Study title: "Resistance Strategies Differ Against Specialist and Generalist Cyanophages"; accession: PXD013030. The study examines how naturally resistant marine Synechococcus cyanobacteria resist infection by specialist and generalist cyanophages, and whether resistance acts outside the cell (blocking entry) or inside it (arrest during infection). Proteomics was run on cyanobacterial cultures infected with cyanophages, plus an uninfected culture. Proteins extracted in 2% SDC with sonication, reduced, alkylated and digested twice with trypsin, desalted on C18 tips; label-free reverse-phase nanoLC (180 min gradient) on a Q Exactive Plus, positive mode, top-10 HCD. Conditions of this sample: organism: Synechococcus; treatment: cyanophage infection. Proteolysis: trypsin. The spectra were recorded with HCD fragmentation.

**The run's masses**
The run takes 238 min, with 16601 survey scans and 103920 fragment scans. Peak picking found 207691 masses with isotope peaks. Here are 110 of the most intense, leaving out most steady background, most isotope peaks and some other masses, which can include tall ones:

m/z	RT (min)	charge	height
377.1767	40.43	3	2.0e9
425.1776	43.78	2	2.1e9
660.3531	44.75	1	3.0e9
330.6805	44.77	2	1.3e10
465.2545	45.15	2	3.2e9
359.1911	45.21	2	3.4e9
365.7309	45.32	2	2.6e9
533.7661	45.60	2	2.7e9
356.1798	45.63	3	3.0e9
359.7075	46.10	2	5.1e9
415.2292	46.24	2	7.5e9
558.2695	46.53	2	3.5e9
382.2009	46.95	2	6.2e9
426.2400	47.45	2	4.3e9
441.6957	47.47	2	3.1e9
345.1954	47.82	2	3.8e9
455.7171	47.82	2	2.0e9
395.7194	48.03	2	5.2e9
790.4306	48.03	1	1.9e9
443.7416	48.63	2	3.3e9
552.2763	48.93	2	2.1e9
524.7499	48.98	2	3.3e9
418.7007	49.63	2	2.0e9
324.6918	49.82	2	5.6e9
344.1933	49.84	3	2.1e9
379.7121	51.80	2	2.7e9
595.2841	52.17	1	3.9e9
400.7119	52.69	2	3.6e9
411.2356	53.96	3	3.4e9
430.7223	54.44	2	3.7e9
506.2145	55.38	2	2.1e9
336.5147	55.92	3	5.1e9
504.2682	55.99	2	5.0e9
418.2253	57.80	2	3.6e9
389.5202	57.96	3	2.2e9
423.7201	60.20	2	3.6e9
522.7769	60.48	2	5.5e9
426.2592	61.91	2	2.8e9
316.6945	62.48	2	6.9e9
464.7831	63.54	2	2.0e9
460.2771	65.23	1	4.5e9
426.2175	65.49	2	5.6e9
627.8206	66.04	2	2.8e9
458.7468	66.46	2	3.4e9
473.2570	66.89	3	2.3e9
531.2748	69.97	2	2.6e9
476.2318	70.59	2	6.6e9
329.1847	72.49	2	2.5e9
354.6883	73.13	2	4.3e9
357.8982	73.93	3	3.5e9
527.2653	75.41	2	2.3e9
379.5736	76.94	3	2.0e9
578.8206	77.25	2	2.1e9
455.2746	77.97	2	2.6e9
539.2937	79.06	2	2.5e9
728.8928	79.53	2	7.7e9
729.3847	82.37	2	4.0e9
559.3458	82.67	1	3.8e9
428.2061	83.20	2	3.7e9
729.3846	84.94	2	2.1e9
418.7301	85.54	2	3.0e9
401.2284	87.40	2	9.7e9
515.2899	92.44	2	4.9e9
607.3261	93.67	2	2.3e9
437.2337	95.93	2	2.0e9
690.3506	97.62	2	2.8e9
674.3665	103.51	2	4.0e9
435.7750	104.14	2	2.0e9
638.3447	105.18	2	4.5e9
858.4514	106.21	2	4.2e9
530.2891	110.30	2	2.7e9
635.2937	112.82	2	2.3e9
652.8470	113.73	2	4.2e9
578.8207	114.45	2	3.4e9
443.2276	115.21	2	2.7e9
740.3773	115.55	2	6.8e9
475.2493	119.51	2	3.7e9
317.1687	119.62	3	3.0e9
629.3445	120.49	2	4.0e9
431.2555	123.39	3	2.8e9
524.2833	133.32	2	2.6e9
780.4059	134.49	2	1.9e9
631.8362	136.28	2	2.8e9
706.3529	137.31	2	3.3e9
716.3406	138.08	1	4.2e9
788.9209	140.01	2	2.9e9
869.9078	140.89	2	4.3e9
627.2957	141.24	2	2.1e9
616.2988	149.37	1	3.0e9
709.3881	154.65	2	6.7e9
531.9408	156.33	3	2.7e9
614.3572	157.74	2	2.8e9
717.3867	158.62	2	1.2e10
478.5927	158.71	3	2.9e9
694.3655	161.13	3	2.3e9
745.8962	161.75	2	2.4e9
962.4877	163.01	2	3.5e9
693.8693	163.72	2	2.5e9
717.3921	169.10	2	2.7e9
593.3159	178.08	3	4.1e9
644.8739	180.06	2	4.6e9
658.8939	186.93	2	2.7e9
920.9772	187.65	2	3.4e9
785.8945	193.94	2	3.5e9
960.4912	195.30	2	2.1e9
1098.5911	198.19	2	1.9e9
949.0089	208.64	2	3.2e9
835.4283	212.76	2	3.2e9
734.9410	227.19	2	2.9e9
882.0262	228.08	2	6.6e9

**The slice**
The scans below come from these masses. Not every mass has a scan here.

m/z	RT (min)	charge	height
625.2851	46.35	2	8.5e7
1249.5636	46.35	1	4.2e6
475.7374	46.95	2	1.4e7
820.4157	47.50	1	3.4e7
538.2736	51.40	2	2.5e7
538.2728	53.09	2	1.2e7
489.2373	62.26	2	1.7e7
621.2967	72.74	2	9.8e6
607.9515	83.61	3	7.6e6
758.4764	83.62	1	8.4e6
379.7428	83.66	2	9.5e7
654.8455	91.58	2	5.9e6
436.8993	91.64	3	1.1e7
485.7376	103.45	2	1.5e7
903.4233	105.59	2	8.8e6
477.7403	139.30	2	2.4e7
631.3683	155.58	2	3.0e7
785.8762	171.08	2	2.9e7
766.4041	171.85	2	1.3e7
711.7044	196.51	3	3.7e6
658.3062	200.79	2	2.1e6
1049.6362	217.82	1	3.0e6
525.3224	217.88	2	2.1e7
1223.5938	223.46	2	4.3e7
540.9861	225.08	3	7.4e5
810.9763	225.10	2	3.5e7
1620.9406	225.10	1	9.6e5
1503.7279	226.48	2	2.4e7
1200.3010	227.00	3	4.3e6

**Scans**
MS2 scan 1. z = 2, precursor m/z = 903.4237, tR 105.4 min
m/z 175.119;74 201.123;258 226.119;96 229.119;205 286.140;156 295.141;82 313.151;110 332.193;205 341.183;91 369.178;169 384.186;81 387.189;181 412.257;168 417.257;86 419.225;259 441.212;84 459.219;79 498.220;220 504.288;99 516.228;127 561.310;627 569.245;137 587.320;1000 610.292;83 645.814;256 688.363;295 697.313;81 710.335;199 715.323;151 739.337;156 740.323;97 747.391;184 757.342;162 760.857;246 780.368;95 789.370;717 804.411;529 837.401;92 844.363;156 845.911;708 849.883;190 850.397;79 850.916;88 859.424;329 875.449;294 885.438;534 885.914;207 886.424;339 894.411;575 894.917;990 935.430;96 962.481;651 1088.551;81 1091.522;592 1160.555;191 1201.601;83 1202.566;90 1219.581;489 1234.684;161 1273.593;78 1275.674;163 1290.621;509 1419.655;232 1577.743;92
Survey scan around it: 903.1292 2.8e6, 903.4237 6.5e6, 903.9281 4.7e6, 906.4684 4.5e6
Possible sequences:
- DLGTEAQESAGWGSNRK 0.99
Ions assigned: y(3) 417.257, y(4) 504.288, y(5) 561.310, y(6) 747.391, y(7) 804.411, y(8) 875.449, y(9) 962.481, y(10) 1091.522, y(11) 1219.581, y(11)++ 610.292, y(12) 1290.621, y(12)++ 645.814, y(13) 1419.655, y(13)++ 710.335, y(14)++ 760.857, y(15) 1577.743, y(15)++ 789.370, y(16)++ 845.911, b(2) 229.119, b(3) 286.140, b(4) 387.189, b(5) 516.228, b(7) 715.323, b(8) 844.363, y(11)-NH3 1202.566, y(12)-NH3 1273.593, y(15)-H2O++ 780.368, y(16)-NH3++ 837.401, b(4)-H2O 369.178, b(5)-H2O 498.220, b(7)-H2O 697.313, a(2) 201.123, precursor-H2O++ 894.411, precursor-NH3++ 894.917

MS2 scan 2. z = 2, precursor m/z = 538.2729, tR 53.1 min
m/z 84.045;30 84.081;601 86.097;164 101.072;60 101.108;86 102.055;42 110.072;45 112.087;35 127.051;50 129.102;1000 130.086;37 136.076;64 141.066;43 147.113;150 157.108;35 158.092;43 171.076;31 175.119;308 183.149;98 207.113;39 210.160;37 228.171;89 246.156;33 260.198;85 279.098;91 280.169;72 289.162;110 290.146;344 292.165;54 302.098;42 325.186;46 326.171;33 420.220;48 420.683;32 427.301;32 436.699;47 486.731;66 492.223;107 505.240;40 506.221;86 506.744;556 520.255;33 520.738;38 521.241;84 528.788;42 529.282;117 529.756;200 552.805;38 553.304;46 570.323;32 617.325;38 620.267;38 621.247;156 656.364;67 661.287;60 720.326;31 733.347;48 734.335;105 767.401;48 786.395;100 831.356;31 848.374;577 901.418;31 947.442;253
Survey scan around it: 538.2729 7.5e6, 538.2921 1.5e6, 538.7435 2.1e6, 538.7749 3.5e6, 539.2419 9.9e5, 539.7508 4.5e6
Possible sequences:
- KVNIDTDN(+0.98)R 0.99
Ions assigned: y(1) 175.119, y(2) 290.146, y(4) 506.221, y(5) 621.247, y(6) 734.335, y(7) 848.374, y(8) 947.442, b(2) 228.171, b(5) 570.323, b(7) 786.395, b(8) 901.418, y(1)-H2O 157.108, y(1)-NH3 158.092, b(2)-H2O 210.160, b(3)-NH3 325.186, a(1) 101.108, precursor-NH3++ 529.756, imm K-NH3 84.081, imm L/I 86.097, imm R-NH3 112.087

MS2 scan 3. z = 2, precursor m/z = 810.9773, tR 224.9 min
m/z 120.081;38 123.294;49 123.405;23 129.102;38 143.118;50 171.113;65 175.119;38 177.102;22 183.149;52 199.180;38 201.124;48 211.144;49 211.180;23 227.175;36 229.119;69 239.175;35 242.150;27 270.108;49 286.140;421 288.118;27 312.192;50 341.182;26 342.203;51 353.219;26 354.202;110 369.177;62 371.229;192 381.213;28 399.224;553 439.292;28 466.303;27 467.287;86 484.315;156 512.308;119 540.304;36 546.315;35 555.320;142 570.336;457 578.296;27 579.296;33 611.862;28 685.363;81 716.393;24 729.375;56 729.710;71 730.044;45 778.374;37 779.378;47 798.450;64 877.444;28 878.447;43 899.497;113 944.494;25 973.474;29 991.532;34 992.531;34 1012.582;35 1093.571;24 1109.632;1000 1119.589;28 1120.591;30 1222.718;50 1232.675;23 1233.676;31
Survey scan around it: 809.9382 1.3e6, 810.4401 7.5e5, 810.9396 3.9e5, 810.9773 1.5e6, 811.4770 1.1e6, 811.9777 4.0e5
Possible sequences:
- GIDLLPLTIDPLQGR 0.90
Ions assigned: y(1) 175.119, y(5) 570.336, y(6) 685.363, y(7) 798.450, y(8) 899.497, y(9) 1012.582, y(10) 1109.632, y(10)++ 555.320, y(11) 1222.718, y(11)++ 611.862, b(2) 171.113, b(3) 286.140, b(4) 399.224, b(5) 512.308, y(10)-H2O++ 546.315, b(4)-H2O 381.213, a(2) 143.118, a(4) 371.229, a(5) 484.315, LP-CO internal 183.149, LL-CO internal 199.180, ID-CO internal 201.124, LP internal 211.144, LL internal 227.175, ID internal 229.119, LQ internal 242.150, PLT internal 312.192, IDL internal 342.203, PLTID internal 540.304
Apparently also in the isolation window: EASVLQLVAEGLM(+15.99)NK (2+), giving b(3) 288.118, y(5) 578.296, y(7) 778.374, y(8) 877.444

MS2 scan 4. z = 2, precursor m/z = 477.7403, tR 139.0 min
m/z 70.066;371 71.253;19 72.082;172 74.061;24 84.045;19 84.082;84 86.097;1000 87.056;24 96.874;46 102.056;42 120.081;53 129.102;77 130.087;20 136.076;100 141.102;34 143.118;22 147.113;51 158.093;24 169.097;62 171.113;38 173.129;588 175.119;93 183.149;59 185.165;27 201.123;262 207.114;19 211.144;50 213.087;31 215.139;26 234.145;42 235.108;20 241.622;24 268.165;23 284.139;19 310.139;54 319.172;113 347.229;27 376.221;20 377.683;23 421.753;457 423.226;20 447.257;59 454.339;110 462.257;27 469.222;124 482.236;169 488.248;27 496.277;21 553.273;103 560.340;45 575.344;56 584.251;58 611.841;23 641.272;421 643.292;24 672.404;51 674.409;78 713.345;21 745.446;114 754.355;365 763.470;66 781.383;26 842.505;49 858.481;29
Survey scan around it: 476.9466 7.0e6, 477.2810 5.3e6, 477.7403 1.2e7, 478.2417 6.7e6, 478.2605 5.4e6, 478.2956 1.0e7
Possible sequences:
- SLIGDYMR 0.98
Ions assigned: y(1) 175.119, y(3) 469.222, y(4) 584.251, y(5) 641.272, y(6) 754.355, y(6)++ 377.683, b(2) 201.123, y(1)-NH3 158.093, a(2) 173.129, IG-CO internal 143.118, IG internal 171.113, imm L/I 86.097, imm Y 136.076
Apparently also in the isolation window: LPAVIDLSK (2+), giving y(1) 147.113, b(2) 211.144, y(2) 234.145, y(3) 347.229, y(4) 462.257, y(5) 575.344, y(6) 674.409, y(7) 745.446

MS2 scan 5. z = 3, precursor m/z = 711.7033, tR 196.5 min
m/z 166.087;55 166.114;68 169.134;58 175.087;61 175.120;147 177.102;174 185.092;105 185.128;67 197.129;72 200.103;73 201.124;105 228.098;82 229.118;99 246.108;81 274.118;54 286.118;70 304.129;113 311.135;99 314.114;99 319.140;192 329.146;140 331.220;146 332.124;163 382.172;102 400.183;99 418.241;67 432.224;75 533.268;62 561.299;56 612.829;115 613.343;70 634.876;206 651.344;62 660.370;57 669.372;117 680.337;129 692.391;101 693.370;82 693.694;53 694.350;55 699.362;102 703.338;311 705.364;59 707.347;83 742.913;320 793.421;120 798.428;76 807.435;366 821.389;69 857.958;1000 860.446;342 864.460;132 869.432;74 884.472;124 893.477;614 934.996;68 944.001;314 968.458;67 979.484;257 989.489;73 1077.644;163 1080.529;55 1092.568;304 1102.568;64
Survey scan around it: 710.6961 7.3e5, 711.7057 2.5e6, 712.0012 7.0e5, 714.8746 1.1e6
Possible sequences:
- SGTTATETDLAGLVAQAVDRR as its M+1 isotope 0.90
Ions assigned: y(1) 175.120, y(2) 331.220, y(2)++ 166.114, y(12)++ 634.876, y(13)++ 692.391, y(14)++ 742.913, y(15)++ 807.435, y(16)++ 857.958, y(17)++ 893.477, y(18)++ 944.001, b(3) 246.108, y(7)-NH3 798.428, y(17)-H2O++ 884.472, y(18)-H2O++ 934.996, b(3)-H2O 228.098, b(4)-H2O 329.146, b(5)-H2O 400.183, precursor-H2O+++ 705.364, LA internal 185.128, AQ internal 200.103, DL-CO internal 201.124, DL internal 229.118

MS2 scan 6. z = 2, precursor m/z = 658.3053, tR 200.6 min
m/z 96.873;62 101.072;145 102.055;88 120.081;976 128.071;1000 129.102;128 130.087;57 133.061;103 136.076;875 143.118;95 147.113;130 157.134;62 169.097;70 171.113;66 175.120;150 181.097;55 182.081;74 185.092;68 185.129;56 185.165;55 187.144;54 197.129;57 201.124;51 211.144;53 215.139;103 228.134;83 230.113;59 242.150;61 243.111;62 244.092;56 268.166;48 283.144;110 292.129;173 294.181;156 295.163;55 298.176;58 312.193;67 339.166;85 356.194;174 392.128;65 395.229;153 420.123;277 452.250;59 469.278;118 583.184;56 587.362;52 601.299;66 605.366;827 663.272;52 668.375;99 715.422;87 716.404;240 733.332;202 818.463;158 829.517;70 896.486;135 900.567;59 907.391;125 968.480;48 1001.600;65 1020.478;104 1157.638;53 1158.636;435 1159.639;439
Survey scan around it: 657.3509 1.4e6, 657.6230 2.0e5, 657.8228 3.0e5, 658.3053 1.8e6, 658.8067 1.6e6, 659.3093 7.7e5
Possible sequences:
- C(+39.99)EFYQPLTFK 0.70
Ions assigned: y(1) 147.113, y(2) 294.181, y(3) 395.229, y(5) 605.366, y(7) 896.486, b(3) 420.123, b(4) 583.184, y(1)-H2O 129.102, y(1)-NH3 130.087, y(6)-NH3 716.404, a(3) 392.128, LT-CO internal 187.144, LT-H2O internal 197.129, PL internal 211.144, LT internal 215.139, YQ internal 292.129, PLT internal 312.193, imm Q 101.072, imm E 102.055, imm F 120.081, imm Y 136.076

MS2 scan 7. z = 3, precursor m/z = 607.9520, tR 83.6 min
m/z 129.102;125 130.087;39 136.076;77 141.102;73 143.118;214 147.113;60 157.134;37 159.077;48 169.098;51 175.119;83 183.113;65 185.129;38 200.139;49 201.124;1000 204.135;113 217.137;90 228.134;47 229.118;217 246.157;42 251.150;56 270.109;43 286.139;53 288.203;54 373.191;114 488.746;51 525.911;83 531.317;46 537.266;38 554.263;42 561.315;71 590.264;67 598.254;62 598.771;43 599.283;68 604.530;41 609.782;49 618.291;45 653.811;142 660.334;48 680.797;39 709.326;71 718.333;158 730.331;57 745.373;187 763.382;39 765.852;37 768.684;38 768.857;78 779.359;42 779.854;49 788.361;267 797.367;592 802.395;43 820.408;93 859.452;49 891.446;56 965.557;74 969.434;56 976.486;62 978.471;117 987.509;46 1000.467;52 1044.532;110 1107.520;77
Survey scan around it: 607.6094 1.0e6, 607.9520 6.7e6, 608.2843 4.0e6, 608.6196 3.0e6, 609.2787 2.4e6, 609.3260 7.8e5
Compared with scan 1, this peptide measures about 16.00 Da heavier. Recurring here: that scan's b(2), b(3) and y(5). Shifted by that mass: that scan's y(6) to 763.382, y(7) to 820.408, y(8) to 891.446, y(9) to 978.471, y(10) to 1107.520.
Possible sequences:
- DLGTEAQESAGW(+15.99)GSNRK 0.90
Ions assigned: y(1) 147.113, y(5) 561.315, y(6) 763.382, y(7) 820.408, y(8) 891.446, y(9) 978.471, y(10) 1107.520, y(10)++ 554.263, y(11)++ 618.291, y(12)++ 653.811, y(13)++ 718.333, y(14)++ 768.857, y(15)++ 797.367, b(2) 229.118, b(3) 286.139, y(1)-H2O 129.102, y(1)-NH3 130.087, y(6)-H2O 745.373, y(6)-H2O++ 373.191, y(7)-H2O 802.395, y(11)-NH3++ 609.782, y(13)-H2O++ 709.326, y(15)-H2O++ 788.361, a(2) 201.124, GT internal 159.077

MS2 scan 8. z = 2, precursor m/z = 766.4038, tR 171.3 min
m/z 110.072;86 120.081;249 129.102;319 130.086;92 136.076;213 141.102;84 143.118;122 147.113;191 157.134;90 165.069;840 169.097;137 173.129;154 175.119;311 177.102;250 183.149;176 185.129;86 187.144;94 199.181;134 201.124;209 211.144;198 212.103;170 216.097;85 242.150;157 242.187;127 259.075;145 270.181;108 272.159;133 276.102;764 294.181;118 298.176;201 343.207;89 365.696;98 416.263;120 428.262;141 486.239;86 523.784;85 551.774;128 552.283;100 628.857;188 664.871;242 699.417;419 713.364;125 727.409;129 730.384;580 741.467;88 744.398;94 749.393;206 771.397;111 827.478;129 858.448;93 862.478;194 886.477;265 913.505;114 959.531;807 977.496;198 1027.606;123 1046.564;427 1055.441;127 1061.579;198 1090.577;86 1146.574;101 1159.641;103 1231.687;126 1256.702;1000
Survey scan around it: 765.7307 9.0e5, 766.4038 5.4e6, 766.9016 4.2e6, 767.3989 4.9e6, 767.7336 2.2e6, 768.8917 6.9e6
Possible sequences:
- M(+15.99)QPLSPAFIDQLR 0.99
Ions assigned: y(1) 175.119, y(3) 416.263, y(7) 862.478, y(8) 959.531, y(9) 1046.564, y(9)++ 523.784, y(10) 1159.641, y(11) 1256.702, y(11)++ 628.857, b(2) 276.102, b(4) 486.239, b(2)-CH4SO 212.103, b(2)-NH3 259.075, PLS internal 298.176, imm F 120.081

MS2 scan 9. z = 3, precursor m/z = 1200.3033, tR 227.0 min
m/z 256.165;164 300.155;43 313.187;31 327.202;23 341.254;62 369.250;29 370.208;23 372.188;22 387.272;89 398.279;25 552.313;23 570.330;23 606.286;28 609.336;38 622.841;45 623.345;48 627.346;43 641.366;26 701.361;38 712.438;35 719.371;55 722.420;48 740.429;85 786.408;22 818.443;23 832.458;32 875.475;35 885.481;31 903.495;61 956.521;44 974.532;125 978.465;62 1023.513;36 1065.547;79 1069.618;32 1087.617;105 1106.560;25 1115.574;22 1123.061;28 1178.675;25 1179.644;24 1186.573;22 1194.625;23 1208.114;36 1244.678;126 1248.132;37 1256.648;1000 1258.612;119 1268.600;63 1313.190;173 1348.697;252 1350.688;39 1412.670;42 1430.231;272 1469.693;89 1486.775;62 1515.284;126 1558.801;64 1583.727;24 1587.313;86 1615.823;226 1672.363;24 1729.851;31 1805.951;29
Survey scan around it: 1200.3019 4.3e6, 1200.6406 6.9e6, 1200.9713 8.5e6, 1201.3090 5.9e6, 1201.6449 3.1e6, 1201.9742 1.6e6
Possible sequences:
- VGVIGGSGLYAIPGLDQAEELSLDTPFGRPSDVLR 0.90
Ions assigned: y(3) 387.272, y(11) 1244.678, y(11)++ 622.841, y(19)++ 1065.547, y(20)++ 1123.061, y(22)++ 1208.114, y(23)++ 1256.648, y(24)++ 1313.190, y(25)++ 1348.697, y(26)++ 1430.231, y(27)++ 1486.775, y(28)++ 1515.284, y(29)++ 1558.801, y(30)++ 1587.313, y(31)++ 1615.823, y(32)++ 1672.363, b(3) 256.165, b(4) 369.250, b(7) 570.330, b(8) 627.346, b(9) 740.429, b(10) 903.495, b(11) 974.532, b(12) 1087.617, y(23)-NH3++ 1248.132, b(7)-H2O 552.313, b(8)-H2O 609.336, b(9)-H2O 722.420, b(10)-H2O 885.481, b(11)-H2O 956.521, a(4) 341.254, a(9) 712.438, precursor-NH3+++ 1194.625, GVIG internal 327.202, y(11)++ isotope 623.345

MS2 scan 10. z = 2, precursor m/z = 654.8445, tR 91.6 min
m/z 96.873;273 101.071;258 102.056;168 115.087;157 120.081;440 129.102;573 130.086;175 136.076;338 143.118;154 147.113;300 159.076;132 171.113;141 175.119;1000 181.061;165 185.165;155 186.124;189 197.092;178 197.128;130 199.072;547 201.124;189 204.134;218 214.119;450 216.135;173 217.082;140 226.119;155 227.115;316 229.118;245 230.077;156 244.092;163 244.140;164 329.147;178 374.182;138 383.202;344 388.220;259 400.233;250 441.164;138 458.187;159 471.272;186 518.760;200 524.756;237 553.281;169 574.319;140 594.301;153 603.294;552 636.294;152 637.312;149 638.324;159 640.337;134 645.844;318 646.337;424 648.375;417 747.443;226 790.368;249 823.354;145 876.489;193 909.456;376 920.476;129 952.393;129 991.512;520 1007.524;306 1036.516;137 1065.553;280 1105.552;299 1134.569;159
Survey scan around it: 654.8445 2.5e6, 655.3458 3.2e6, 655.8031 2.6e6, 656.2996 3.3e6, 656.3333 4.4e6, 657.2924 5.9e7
Possible sequences:
- SRFFNSVAPQR 0.90
Ions assigned: y(1) 175.119, y(3) 400.233, y(4) 471.272, y(9) 1065.553, b(2) 244.140, b(8) 909.456, b(10) 1134.569, y(3)-NH3 383.202, y(6)-NH3 640.337, y(9)-NH3++ 524.756, b(2)-NH3 227.115, b(3)-NH3 374.182, precursor-H2O++ 645.844, precursor-NH3++ 646.337, imm Q 101.071, imm F 120.081

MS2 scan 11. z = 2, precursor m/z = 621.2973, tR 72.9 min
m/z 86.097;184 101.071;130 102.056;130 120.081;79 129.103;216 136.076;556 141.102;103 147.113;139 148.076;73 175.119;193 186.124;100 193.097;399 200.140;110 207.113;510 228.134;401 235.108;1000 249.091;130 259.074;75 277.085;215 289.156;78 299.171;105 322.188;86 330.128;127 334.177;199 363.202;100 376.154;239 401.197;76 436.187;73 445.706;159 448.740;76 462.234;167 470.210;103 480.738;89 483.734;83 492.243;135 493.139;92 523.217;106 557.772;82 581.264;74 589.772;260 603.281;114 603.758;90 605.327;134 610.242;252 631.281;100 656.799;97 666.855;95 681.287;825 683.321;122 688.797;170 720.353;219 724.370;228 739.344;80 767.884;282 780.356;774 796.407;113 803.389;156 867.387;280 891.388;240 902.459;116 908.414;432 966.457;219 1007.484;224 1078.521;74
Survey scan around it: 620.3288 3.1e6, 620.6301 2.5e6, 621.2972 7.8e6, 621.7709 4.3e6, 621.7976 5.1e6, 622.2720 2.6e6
Possible sequences:
- YAVQVASSC(+57.02)EK 0.99
Ions assigned: y(1) 147.113, y(3) 436.187, y(4) 523.217, y(6) 681.287, y(7) 780.356, y(8) 908.414, y(9) 1007.484, y(10) 1078.521, b(2) 235.108, b(3) 334.177, b(4) 462.234, y(1)-H2O 129.103, y(8)-NH3 891.388, y(8)-H2O++ 445.706, a(2) 207.113, VQ-CO internal 200.140, VQ internal 228.134, AVQ internal 299.171, imm Q 101.071, imm E 102.056, imm Y 136.076

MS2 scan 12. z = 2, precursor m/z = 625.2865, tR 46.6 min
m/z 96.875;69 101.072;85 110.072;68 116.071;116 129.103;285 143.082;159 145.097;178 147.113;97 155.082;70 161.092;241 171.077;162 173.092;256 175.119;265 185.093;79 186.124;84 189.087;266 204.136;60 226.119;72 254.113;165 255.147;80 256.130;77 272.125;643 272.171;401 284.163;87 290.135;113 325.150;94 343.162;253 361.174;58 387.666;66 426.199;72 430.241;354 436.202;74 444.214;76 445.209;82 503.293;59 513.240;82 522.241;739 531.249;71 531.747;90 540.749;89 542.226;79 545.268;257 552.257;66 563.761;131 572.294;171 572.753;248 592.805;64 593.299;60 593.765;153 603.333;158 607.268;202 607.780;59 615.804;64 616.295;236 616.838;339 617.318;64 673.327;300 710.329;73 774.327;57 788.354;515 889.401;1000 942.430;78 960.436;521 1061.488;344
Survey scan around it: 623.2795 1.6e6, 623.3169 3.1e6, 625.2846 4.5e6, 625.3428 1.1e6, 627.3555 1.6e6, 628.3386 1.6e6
Possible sequences:
- STTATDQDGTPR 0.99
Ions assigned: y(1) 175.119, y(2) 272.171, y(4) 430.241, y(5) 545.268, y(6) 673.327, y(7) 788.354, y(8) 889.401, y(8)++ 445.209, y(9) 960.436, y(10) 1061.488, y(10)++ 531.249, b(2) 189.087, b(3) 290.135, b(4) 361.174, y(2)-NH3 255.147, y(8)-H2O++ 436.202, y(9)-H2O 942.430, y(10)-H2O++ 522.241, b(2)-H2O 171.077, b(3)-H2O 272.125, b(4)-H2O 343.162, b(5)-H2O 444.214, a(2) 161.092, TA-CO internal 145.097, TA-H2O internal 155.082, TA internal 173.092, GTP internal 256.130, imm Q 101.072, y(10)++ isotope 531.747

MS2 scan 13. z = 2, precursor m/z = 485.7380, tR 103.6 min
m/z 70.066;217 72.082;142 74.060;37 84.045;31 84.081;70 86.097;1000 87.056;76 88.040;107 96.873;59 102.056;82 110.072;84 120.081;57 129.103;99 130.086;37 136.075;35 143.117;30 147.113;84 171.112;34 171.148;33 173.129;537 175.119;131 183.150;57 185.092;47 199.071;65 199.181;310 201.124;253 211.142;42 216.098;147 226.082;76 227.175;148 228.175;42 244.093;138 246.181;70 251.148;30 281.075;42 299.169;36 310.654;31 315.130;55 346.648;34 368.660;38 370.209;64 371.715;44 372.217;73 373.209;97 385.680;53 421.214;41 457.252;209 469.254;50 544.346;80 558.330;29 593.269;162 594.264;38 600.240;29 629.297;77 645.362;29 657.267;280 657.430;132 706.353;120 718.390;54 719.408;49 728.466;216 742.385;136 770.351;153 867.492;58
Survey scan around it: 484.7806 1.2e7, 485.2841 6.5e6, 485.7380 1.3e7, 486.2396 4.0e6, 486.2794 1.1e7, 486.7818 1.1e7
Compared with scan 4, this peptide measures about 16.00 Da heavier. Recurring here: that scan's b(2) and y(1). Moved by the same mass, divided by the ion's charge: scan 4's y(4) to 600.240, y(5) to 657.267, y(6) to 770.351, y(6)++ to 385.680.
Possible sequences:
- SLIGDYM(+15.99)R 0.95
Ions assigned: y(1) 175.119, y(4) 600.240, y(5) 657.267, y(6) 770.351, y(6)++ 385.680, b(2) 201.124, y(5)-CH4SO 593.269, y(6)-CH4SO 706.353, a(2) 173.129, imm L/I 86.097, imm D 88.040, imm Y 136.075
Apparently also in the isolation window: NEALNAIVK (2+), giving y(1) 147.113, b(2) 244.093, y(2) 246.181, b(3) 315.130, y(5) 544.346, y(6) 657.430, y(7) 728.466

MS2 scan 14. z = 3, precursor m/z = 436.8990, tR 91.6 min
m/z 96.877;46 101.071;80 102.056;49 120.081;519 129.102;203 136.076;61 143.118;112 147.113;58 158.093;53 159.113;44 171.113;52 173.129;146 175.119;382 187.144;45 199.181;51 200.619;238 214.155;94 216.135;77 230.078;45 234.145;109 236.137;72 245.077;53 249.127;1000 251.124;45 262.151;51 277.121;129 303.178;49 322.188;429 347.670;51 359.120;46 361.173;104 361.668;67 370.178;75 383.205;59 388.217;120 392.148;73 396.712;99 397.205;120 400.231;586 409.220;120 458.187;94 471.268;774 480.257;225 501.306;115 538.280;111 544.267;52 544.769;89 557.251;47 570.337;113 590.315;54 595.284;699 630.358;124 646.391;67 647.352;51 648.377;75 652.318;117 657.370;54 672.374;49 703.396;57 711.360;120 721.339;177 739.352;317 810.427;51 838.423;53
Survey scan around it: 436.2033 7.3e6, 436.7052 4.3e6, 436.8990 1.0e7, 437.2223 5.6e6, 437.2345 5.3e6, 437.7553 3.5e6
The same neutral mass as scan 10, at another charge and at about the same time. The peaks in common include scan 10's y(1), y(3) and y(4).
Possible sequences:
- SRFFNSVAPQR 0.99
Ions assigned: y(1) 175.119, y(2) 303.178, y(3) 400.231, y(3)++ 200.619, y(4) 471.268, y(4)++ 236.137, y(5) 570.337, y(6) 657.370, b(4) 538.280, b(5) 652.318, b(6) 739.352, b(6)++ 370.178, b(7) 838.423, y(1)-NH3 158.093, y(3)-NH3 383.205, b(6)-H2O 721.339, b(6)-H2O++ 361.173, b(6)-NH3++ 361.668, a(6) 711.360, a(7) 810.427, VA-CO internal 143.118, VA internal 171.113, imm Q 101.071, imm F 120.081

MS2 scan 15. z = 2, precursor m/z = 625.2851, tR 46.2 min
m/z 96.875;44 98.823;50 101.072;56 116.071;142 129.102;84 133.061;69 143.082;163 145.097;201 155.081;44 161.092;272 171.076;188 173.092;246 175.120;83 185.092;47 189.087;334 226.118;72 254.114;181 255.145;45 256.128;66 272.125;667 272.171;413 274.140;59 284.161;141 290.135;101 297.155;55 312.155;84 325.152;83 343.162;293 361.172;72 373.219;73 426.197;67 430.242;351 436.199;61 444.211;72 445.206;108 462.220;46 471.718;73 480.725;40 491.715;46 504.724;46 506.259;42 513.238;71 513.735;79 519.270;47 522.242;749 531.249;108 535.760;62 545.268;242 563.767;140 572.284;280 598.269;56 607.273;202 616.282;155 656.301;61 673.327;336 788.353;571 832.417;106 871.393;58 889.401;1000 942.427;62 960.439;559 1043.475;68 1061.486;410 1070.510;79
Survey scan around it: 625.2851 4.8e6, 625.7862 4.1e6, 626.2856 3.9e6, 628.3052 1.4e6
Same precursor as scan 12 and at about the same time. Recurring here: scan 12's y(5), y(6), y(7), y(8), y(8)++, y(9), y(10) and y(10)++.
Possible sequences:
- STTATDQDGTPR 0.99
Ions assigned: y(1) 175.120, y(2) 272.171, y(3) 373.219, y(4) 430.242, y(5) 545.268, y(6) 673.327, y(7) 788.353, y(8) 889.401, y(8)++ 445.206, y(9) 960.439, y(9)++ 480.725, y(10) 1061.486, y(10)++ 531.249, b(2) 189.087, b(3) 290.135, b(4) 361.172, b(5) 462.220, y(2)-NH3 255.145, y(6)-NH3 656.301, y(8)-H2O 871.393, y(8)-H2O++ 436.199, y(9)-H2O 942.427, y(9)-H2O++ 471.718, y(10)-H2O 1043.475, y(10)-H2O++ 522.242, b(2)-H2O 171.076, b(3)-H2O 272.125, b(4)-H2O 343.162, b(5)-H2O 444.211, a(2) 161.092, precursor-H2O++ 616.282, TA-CO internal 145.097, TA-H2O internal 155.081, TA internal 173.092, GTP internal 256.128, TTA internal 274.140, imm Q 101.072

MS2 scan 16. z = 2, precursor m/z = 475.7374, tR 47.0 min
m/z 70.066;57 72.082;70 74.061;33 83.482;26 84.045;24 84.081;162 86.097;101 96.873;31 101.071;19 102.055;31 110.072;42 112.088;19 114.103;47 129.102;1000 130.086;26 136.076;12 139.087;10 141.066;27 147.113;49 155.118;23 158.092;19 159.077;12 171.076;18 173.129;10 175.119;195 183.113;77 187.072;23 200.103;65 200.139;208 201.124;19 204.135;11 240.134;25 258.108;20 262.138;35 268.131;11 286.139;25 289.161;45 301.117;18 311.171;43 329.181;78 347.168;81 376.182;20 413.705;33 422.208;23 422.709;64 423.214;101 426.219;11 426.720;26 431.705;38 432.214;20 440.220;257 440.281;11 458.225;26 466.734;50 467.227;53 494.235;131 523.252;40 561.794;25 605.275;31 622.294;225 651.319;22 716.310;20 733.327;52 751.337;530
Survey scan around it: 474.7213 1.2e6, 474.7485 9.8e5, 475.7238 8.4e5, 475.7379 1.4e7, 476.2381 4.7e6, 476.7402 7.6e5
Possible sequences:
- AKEQFGDR 0.99
Ions assigned: y(1) 175.119, y(3) 347.168, y(4) 494.235, y(5) 622.294, y(6) 751.337, y(7)++ 440.220, b(2) 200.139, b(3) 329.181, y(1)-NH3 158.092, y(6)-H2O 733.327, y(7)-NH3++ 431.705, b(2)-NH3 183.113, b(3)-H2O 311.171, precursor-H2O++ 466.734, precursor-NH3++ 467.227, EQ internal 258.108, imm E-H2O 84.045, imm K-NH3 84.081, imm Q 101.071, imm E 102.055, imm R-NH3 112.088

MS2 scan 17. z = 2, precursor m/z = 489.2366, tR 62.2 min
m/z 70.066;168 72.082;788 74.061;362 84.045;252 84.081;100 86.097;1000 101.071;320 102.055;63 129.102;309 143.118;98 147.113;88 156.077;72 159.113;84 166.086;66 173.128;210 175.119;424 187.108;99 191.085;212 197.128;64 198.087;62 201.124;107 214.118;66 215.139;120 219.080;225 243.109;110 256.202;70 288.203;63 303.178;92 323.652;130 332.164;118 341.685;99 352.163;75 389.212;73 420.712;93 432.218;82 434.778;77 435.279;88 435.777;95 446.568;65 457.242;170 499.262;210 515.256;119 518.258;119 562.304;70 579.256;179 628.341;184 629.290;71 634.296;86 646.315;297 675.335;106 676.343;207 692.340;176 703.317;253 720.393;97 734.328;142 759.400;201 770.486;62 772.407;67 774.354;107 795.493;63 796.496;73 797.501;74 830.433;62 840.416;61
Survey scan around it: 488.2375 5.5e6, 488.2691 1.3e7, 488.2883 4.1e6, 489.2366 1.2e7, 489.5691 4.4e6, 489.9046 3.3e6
Possible sequences:
- M(+15.99)ALQEVDR 0.90
Ions assigned: y(1) 175.119, y(3) 389.212, y(4) 518.258, y(5) 646.315, y(6) 759.400, y(7) 830.433, b(2) 219.080, b(3) 332.164, y(5)-NH3 629.290, a(2) 191.085, precursor-CH4SO++ 457.242, imm V 72.082, imm E-H2O 84.045, imm L/I 86.097, imm Q 101.071, imm E 102.055

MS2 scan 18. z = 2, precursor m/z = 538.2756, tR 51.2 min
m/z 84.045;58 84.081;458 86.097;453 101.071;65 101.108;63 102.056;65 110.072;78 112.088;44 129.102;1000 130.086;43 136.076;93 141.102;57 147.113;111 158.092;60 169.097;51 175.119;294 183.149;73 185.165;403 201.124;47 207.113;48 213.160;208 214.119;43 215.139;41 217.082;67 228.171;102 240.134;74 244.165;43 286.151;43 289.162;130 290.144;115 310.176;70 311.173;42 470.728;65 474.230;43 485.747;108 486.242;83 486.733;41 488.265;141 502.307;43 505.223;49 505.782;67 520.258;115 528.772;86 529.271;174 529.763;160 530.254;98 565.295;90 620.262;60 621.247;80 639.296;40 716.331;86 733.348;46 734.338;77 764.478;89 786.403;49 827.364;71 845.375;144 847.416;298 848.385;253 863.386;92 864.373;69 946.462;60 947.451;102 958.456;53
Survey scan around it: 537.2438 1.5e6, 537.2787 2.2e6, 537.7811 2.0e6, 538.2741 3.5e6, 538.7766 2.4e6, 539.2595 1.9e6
Possible sequences:
- KVN(+0.98)IDTDNR 0.45
- KVNIDTDN(+0.98)R 0.45
Same sequence; the site is what is uncertain.
Ions assigned (top candidate): y(1) 175.119, y(2) 289.162, y(5) 620.262, y(6) 733.348, y(7) 848.385, y(8) 947.451, y(8)++ 474.230, b(2) 228.171, y(1)-NH3 158.092, y(6)-NH3 716.331, a(1) 101.108, precursor-H2O++ 529.271, precursor-NH3++ 529.763, imm K-NH3 84.081, imm L/I 86.097, imm R-NH3 112.088

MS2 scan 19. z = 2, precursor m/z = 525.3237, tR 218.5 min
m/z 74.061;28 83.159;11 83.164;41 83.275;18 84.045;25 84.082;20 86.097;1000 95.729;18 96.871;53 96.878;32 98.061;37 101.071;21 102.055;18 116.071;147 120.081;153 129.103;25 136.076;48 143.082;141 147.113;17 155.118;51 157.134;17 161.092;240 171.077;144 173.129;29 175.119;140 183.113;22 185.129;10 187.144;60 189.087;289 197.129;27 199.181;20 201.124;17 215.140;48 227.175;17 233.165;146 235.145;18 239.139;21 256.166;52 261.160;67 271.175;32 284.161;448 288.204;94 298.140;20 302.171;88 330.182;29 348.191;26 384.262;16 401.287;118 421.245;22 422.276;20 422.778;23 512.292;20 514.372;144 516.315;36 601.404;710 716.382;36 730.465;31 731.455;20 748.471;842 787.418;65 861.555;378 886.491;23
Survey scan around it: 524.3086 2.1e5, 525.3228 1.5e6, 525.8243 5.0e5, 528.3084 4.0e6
Possible sequences:
- STLFSLLLR 0.99
Ions assigned: y(1) 175.119, y(2) 288.204, y(3) 401.287, y(4) 514.372, y(5) 601.404, y(6) 748.471, y(7) 861.555, b(2) 189.087, b(3) 302.171, y(2)-NH3 271.175, y(3)-NH3 384.262, y(6)-H2O 730.465, y(7)-H2O++ 422.276, b(2)-H2O 171.077, b(3)-H2O 284.161, a(2) 161.092, precursor-H2O++ 516.315, SL-CO internal 173.129, SL-H2O internal 183.113, TL-CO internal 187.144, TL-H2O internal 197.129, LL-CO internal 199.181, SL internal 201.124, TL internal 215.140, LL internal 227.175, LF-CO internal 233.165, LF internal 261.160, LFS-H2O internal 330.182, LFS internal 348.191, imm T 74.061, imm L/I 86.097, imm F 120.081

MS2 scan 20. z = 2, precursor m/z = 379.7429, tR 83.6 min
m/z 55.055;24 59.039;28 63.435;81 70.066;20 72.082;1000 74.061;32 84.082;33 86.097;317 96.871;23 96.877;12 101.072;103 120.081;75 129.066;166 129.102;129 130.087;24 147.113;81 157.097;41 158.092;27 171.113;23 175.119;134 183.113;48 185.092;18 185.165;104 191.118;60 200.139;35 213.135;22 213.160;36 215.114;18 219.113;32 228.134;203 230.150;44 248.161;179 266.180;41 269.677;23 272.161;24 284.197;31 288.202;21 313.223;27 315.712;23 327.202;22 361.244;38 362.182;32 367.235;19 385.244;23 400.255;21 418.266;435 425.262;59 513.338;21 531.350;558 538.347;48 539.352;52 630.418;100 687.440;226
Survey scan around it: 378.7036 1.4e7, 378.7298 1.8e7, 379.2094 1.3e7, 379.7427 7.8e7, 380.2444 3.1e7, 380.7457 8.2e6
Possible sequences:
- AGVIGLTK 0.99
Ions assigned: y(1) 147.113, y(2) 248.161, y(3) 361.244, y(4) 418.266, y(5) 531.350, y(5)++ 266.180, y(6) 630.418, y(6)++ 315.712, y(7) 687.440, b(2) 129.066, b(3) 228.134, y(1)-H2O 129.102, y(1)-NH3 130.087, y(2)-H2O 230.150, y(4)-H2O 400.255, y(5)-H2O 513.338, a(2) 101.072, a(3) 200.139, GV internal 157.097, IG internal 171.113, VI-CO internal 185.165, VI internal 213.160, GLT internal 272.161, IGL internal 284.197, GVIG internal 327.202, IGLT internal 385.244, imm V 72.082, imm T 74.061, imm K-NH3 84.082, imm L/I 86.097

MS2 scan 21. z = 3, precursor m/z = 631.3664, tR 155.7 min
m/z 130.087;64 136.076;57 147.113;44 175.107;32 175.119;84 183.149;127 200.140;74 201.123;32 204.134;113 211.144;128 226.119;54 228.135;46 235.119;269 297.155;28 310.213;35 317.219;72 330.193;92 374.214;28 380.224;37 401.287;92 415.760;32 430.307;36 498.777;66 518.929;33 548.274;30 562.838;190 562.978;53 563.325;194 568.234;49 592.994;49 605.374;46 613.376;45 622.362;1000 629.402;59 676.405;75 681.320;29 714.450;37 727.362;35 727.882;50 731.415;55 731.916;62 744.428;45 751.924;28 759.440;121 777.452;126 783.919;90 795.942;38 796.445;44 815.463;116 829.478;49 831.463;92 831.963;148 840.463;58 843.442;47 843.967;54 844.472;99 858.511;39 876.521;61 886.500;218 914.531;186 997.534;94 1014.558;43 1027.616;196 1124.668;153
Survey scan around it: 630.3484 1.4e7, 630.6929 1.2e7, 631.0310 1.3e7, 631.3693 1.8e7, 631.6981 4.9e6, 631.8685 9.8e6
Possible sequences:
- KLSYIATVQGN(+0.98)GNLLIGK as its M+2 isotope 0.90
Ions assigned: y(1) 147.113, y(2) 204.134, y(3) 317.219, y(4) 430.307, y(7) 714.450, y(8) 829.478, y(9) 886.500, y(10) 1014.558, b(6) 676.405, b(7) 777.452, b(8) 876.521, y(1)-NH3 130.087, y(10)-NH3 997.534, b(6)-NH3++ 330.193, b(7)-H2O 759.440, b(7)-H2O++ 380.224, b(8)-H2O 858.511, imm Y 136.076

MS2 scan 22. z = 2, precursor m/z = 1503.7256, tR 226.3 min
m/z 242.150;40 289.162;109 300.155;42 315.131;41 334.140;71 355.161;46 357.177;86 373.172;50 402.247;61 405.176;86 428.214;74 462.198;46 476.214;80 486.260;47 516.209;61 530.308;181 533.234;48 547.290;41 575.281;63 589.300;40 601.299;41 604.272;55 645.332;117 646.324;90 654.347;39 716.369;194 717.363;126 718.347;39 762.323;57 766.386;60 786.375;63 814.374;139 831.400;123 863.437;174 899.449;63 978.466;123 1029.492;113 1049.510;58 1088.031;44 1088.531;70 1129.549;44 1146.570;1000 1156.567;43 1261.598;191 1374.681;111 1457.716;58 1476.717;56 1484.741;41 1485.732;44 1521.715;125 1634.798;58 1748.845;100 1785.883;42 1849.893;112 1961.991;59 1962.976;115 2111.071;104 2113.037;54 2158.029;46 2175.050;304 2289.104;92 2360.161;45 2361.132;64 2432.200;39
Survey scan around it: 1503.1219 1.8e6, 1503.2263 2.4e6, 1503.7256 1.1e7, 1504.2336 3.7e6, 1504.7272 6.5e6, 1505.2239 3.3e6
Possible sequences:
- IQDAFAANPDLTNLM(+15.99)LDPWFADQINR as its M+1 isotope 0.99
Ions assigned: y(2) 289.162, y(3) 402.247, y(4) 530.308, y(5) 645.332, y(6) 716.369, y(7) 863.437, y(8) 1049.510, y(9) 1146.570, y(10) 1261.598, y(11) 1374.681, y(12) 1521.715, y(13) 1634.798, y(14) 1748.845, y(15) 1849.893, y(16) 1962.976, y(18) 2175.050, y(18)++ 1088.031, y(19) 2289.104, b(2) 242.150, b(3) 357.177, b(4) 428.214, b(5) 575.281, b(6) 646.324, b(7) 717.363, b(8) 831.400, b(11) 1156.567, b(14) 1484.741, b(21) 2361.132, y(9)-NH3 1129.549, y(12)-CH4SO 1457.716, y(15)-CH4SO 1785.883, y(18)-CH4SO 2111.071, y(18)-NH3 2158.029, b(8)-NH3 814.374, a(5) 547.290, QDA internal 315.131, DAF internal 334.140, DAFA internal 405.176, QDAF internal 462.198, TNLM(+15.99) internal 476.214, PDLTNL internal 654.347, y(18)++ isotope 1088.531

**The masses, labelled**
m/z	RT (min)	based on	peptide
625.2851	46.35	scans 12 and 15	STTATDQDGTPR
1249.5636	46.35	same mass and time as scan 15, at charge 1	STTATDQDGTPR
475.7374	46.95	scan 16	AKEQFGDR
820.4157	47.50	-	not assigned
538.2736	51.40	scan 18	KVN(+0.98)IDTDNR (site uncertain)
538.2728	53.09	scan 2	KVNIDTDN(+0.98)R
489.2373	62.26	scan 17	M(+15.99)ALQEVDR
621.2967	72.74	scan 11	YAVQVASSC(+57.02)EK
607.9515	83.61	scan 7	DLGTEAQESAGW(+15.99)GSNRK
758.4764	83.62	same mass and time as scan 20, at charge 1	AGVIGLTK
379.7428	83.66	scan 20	AGVIGLTK
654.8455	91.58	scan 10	SRFFNSVAPQR
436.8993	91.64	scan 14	SRFFNSVAPQR
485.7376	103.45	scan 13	SLIGDYM(+15.99)R
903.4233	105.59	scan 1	DLGTEAQESAGWGSNRK
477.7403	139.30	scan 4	SLIGDYMR
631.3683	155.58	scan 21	KLSYIATVQGN(+0.98)GNLLIGK as its M+2 isotope
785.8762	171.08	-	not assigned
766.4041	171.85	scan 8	M(+15.99)QPLSPAFIDQLR
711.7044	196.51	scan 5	SGTTATETDLAGLVAQAVDRR as its M+1 isotope
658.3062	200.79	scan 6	C(+39.99)EFYQPLTFK (uncertain)
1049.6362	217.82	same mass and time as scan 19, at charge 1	STLFSLLLR
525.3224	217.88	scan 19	STLFSLLLR
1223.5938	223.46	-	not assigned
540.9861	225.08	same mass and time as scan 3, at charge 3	GIDLLPLTIDPLQGR
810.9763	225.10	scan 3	GIDLLPLTIDPLQGR
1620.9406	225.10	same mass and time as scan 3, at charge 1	GIDLLPLTIDPLQGR
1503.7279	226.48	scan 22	IQDAFAANPDLTNLM(+15.99)LDPWFADQINR as its M+1 isotope
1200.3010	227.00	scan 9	VGVIGGSGLYAIPGLDQAEELSLDTPFGRPSDVLR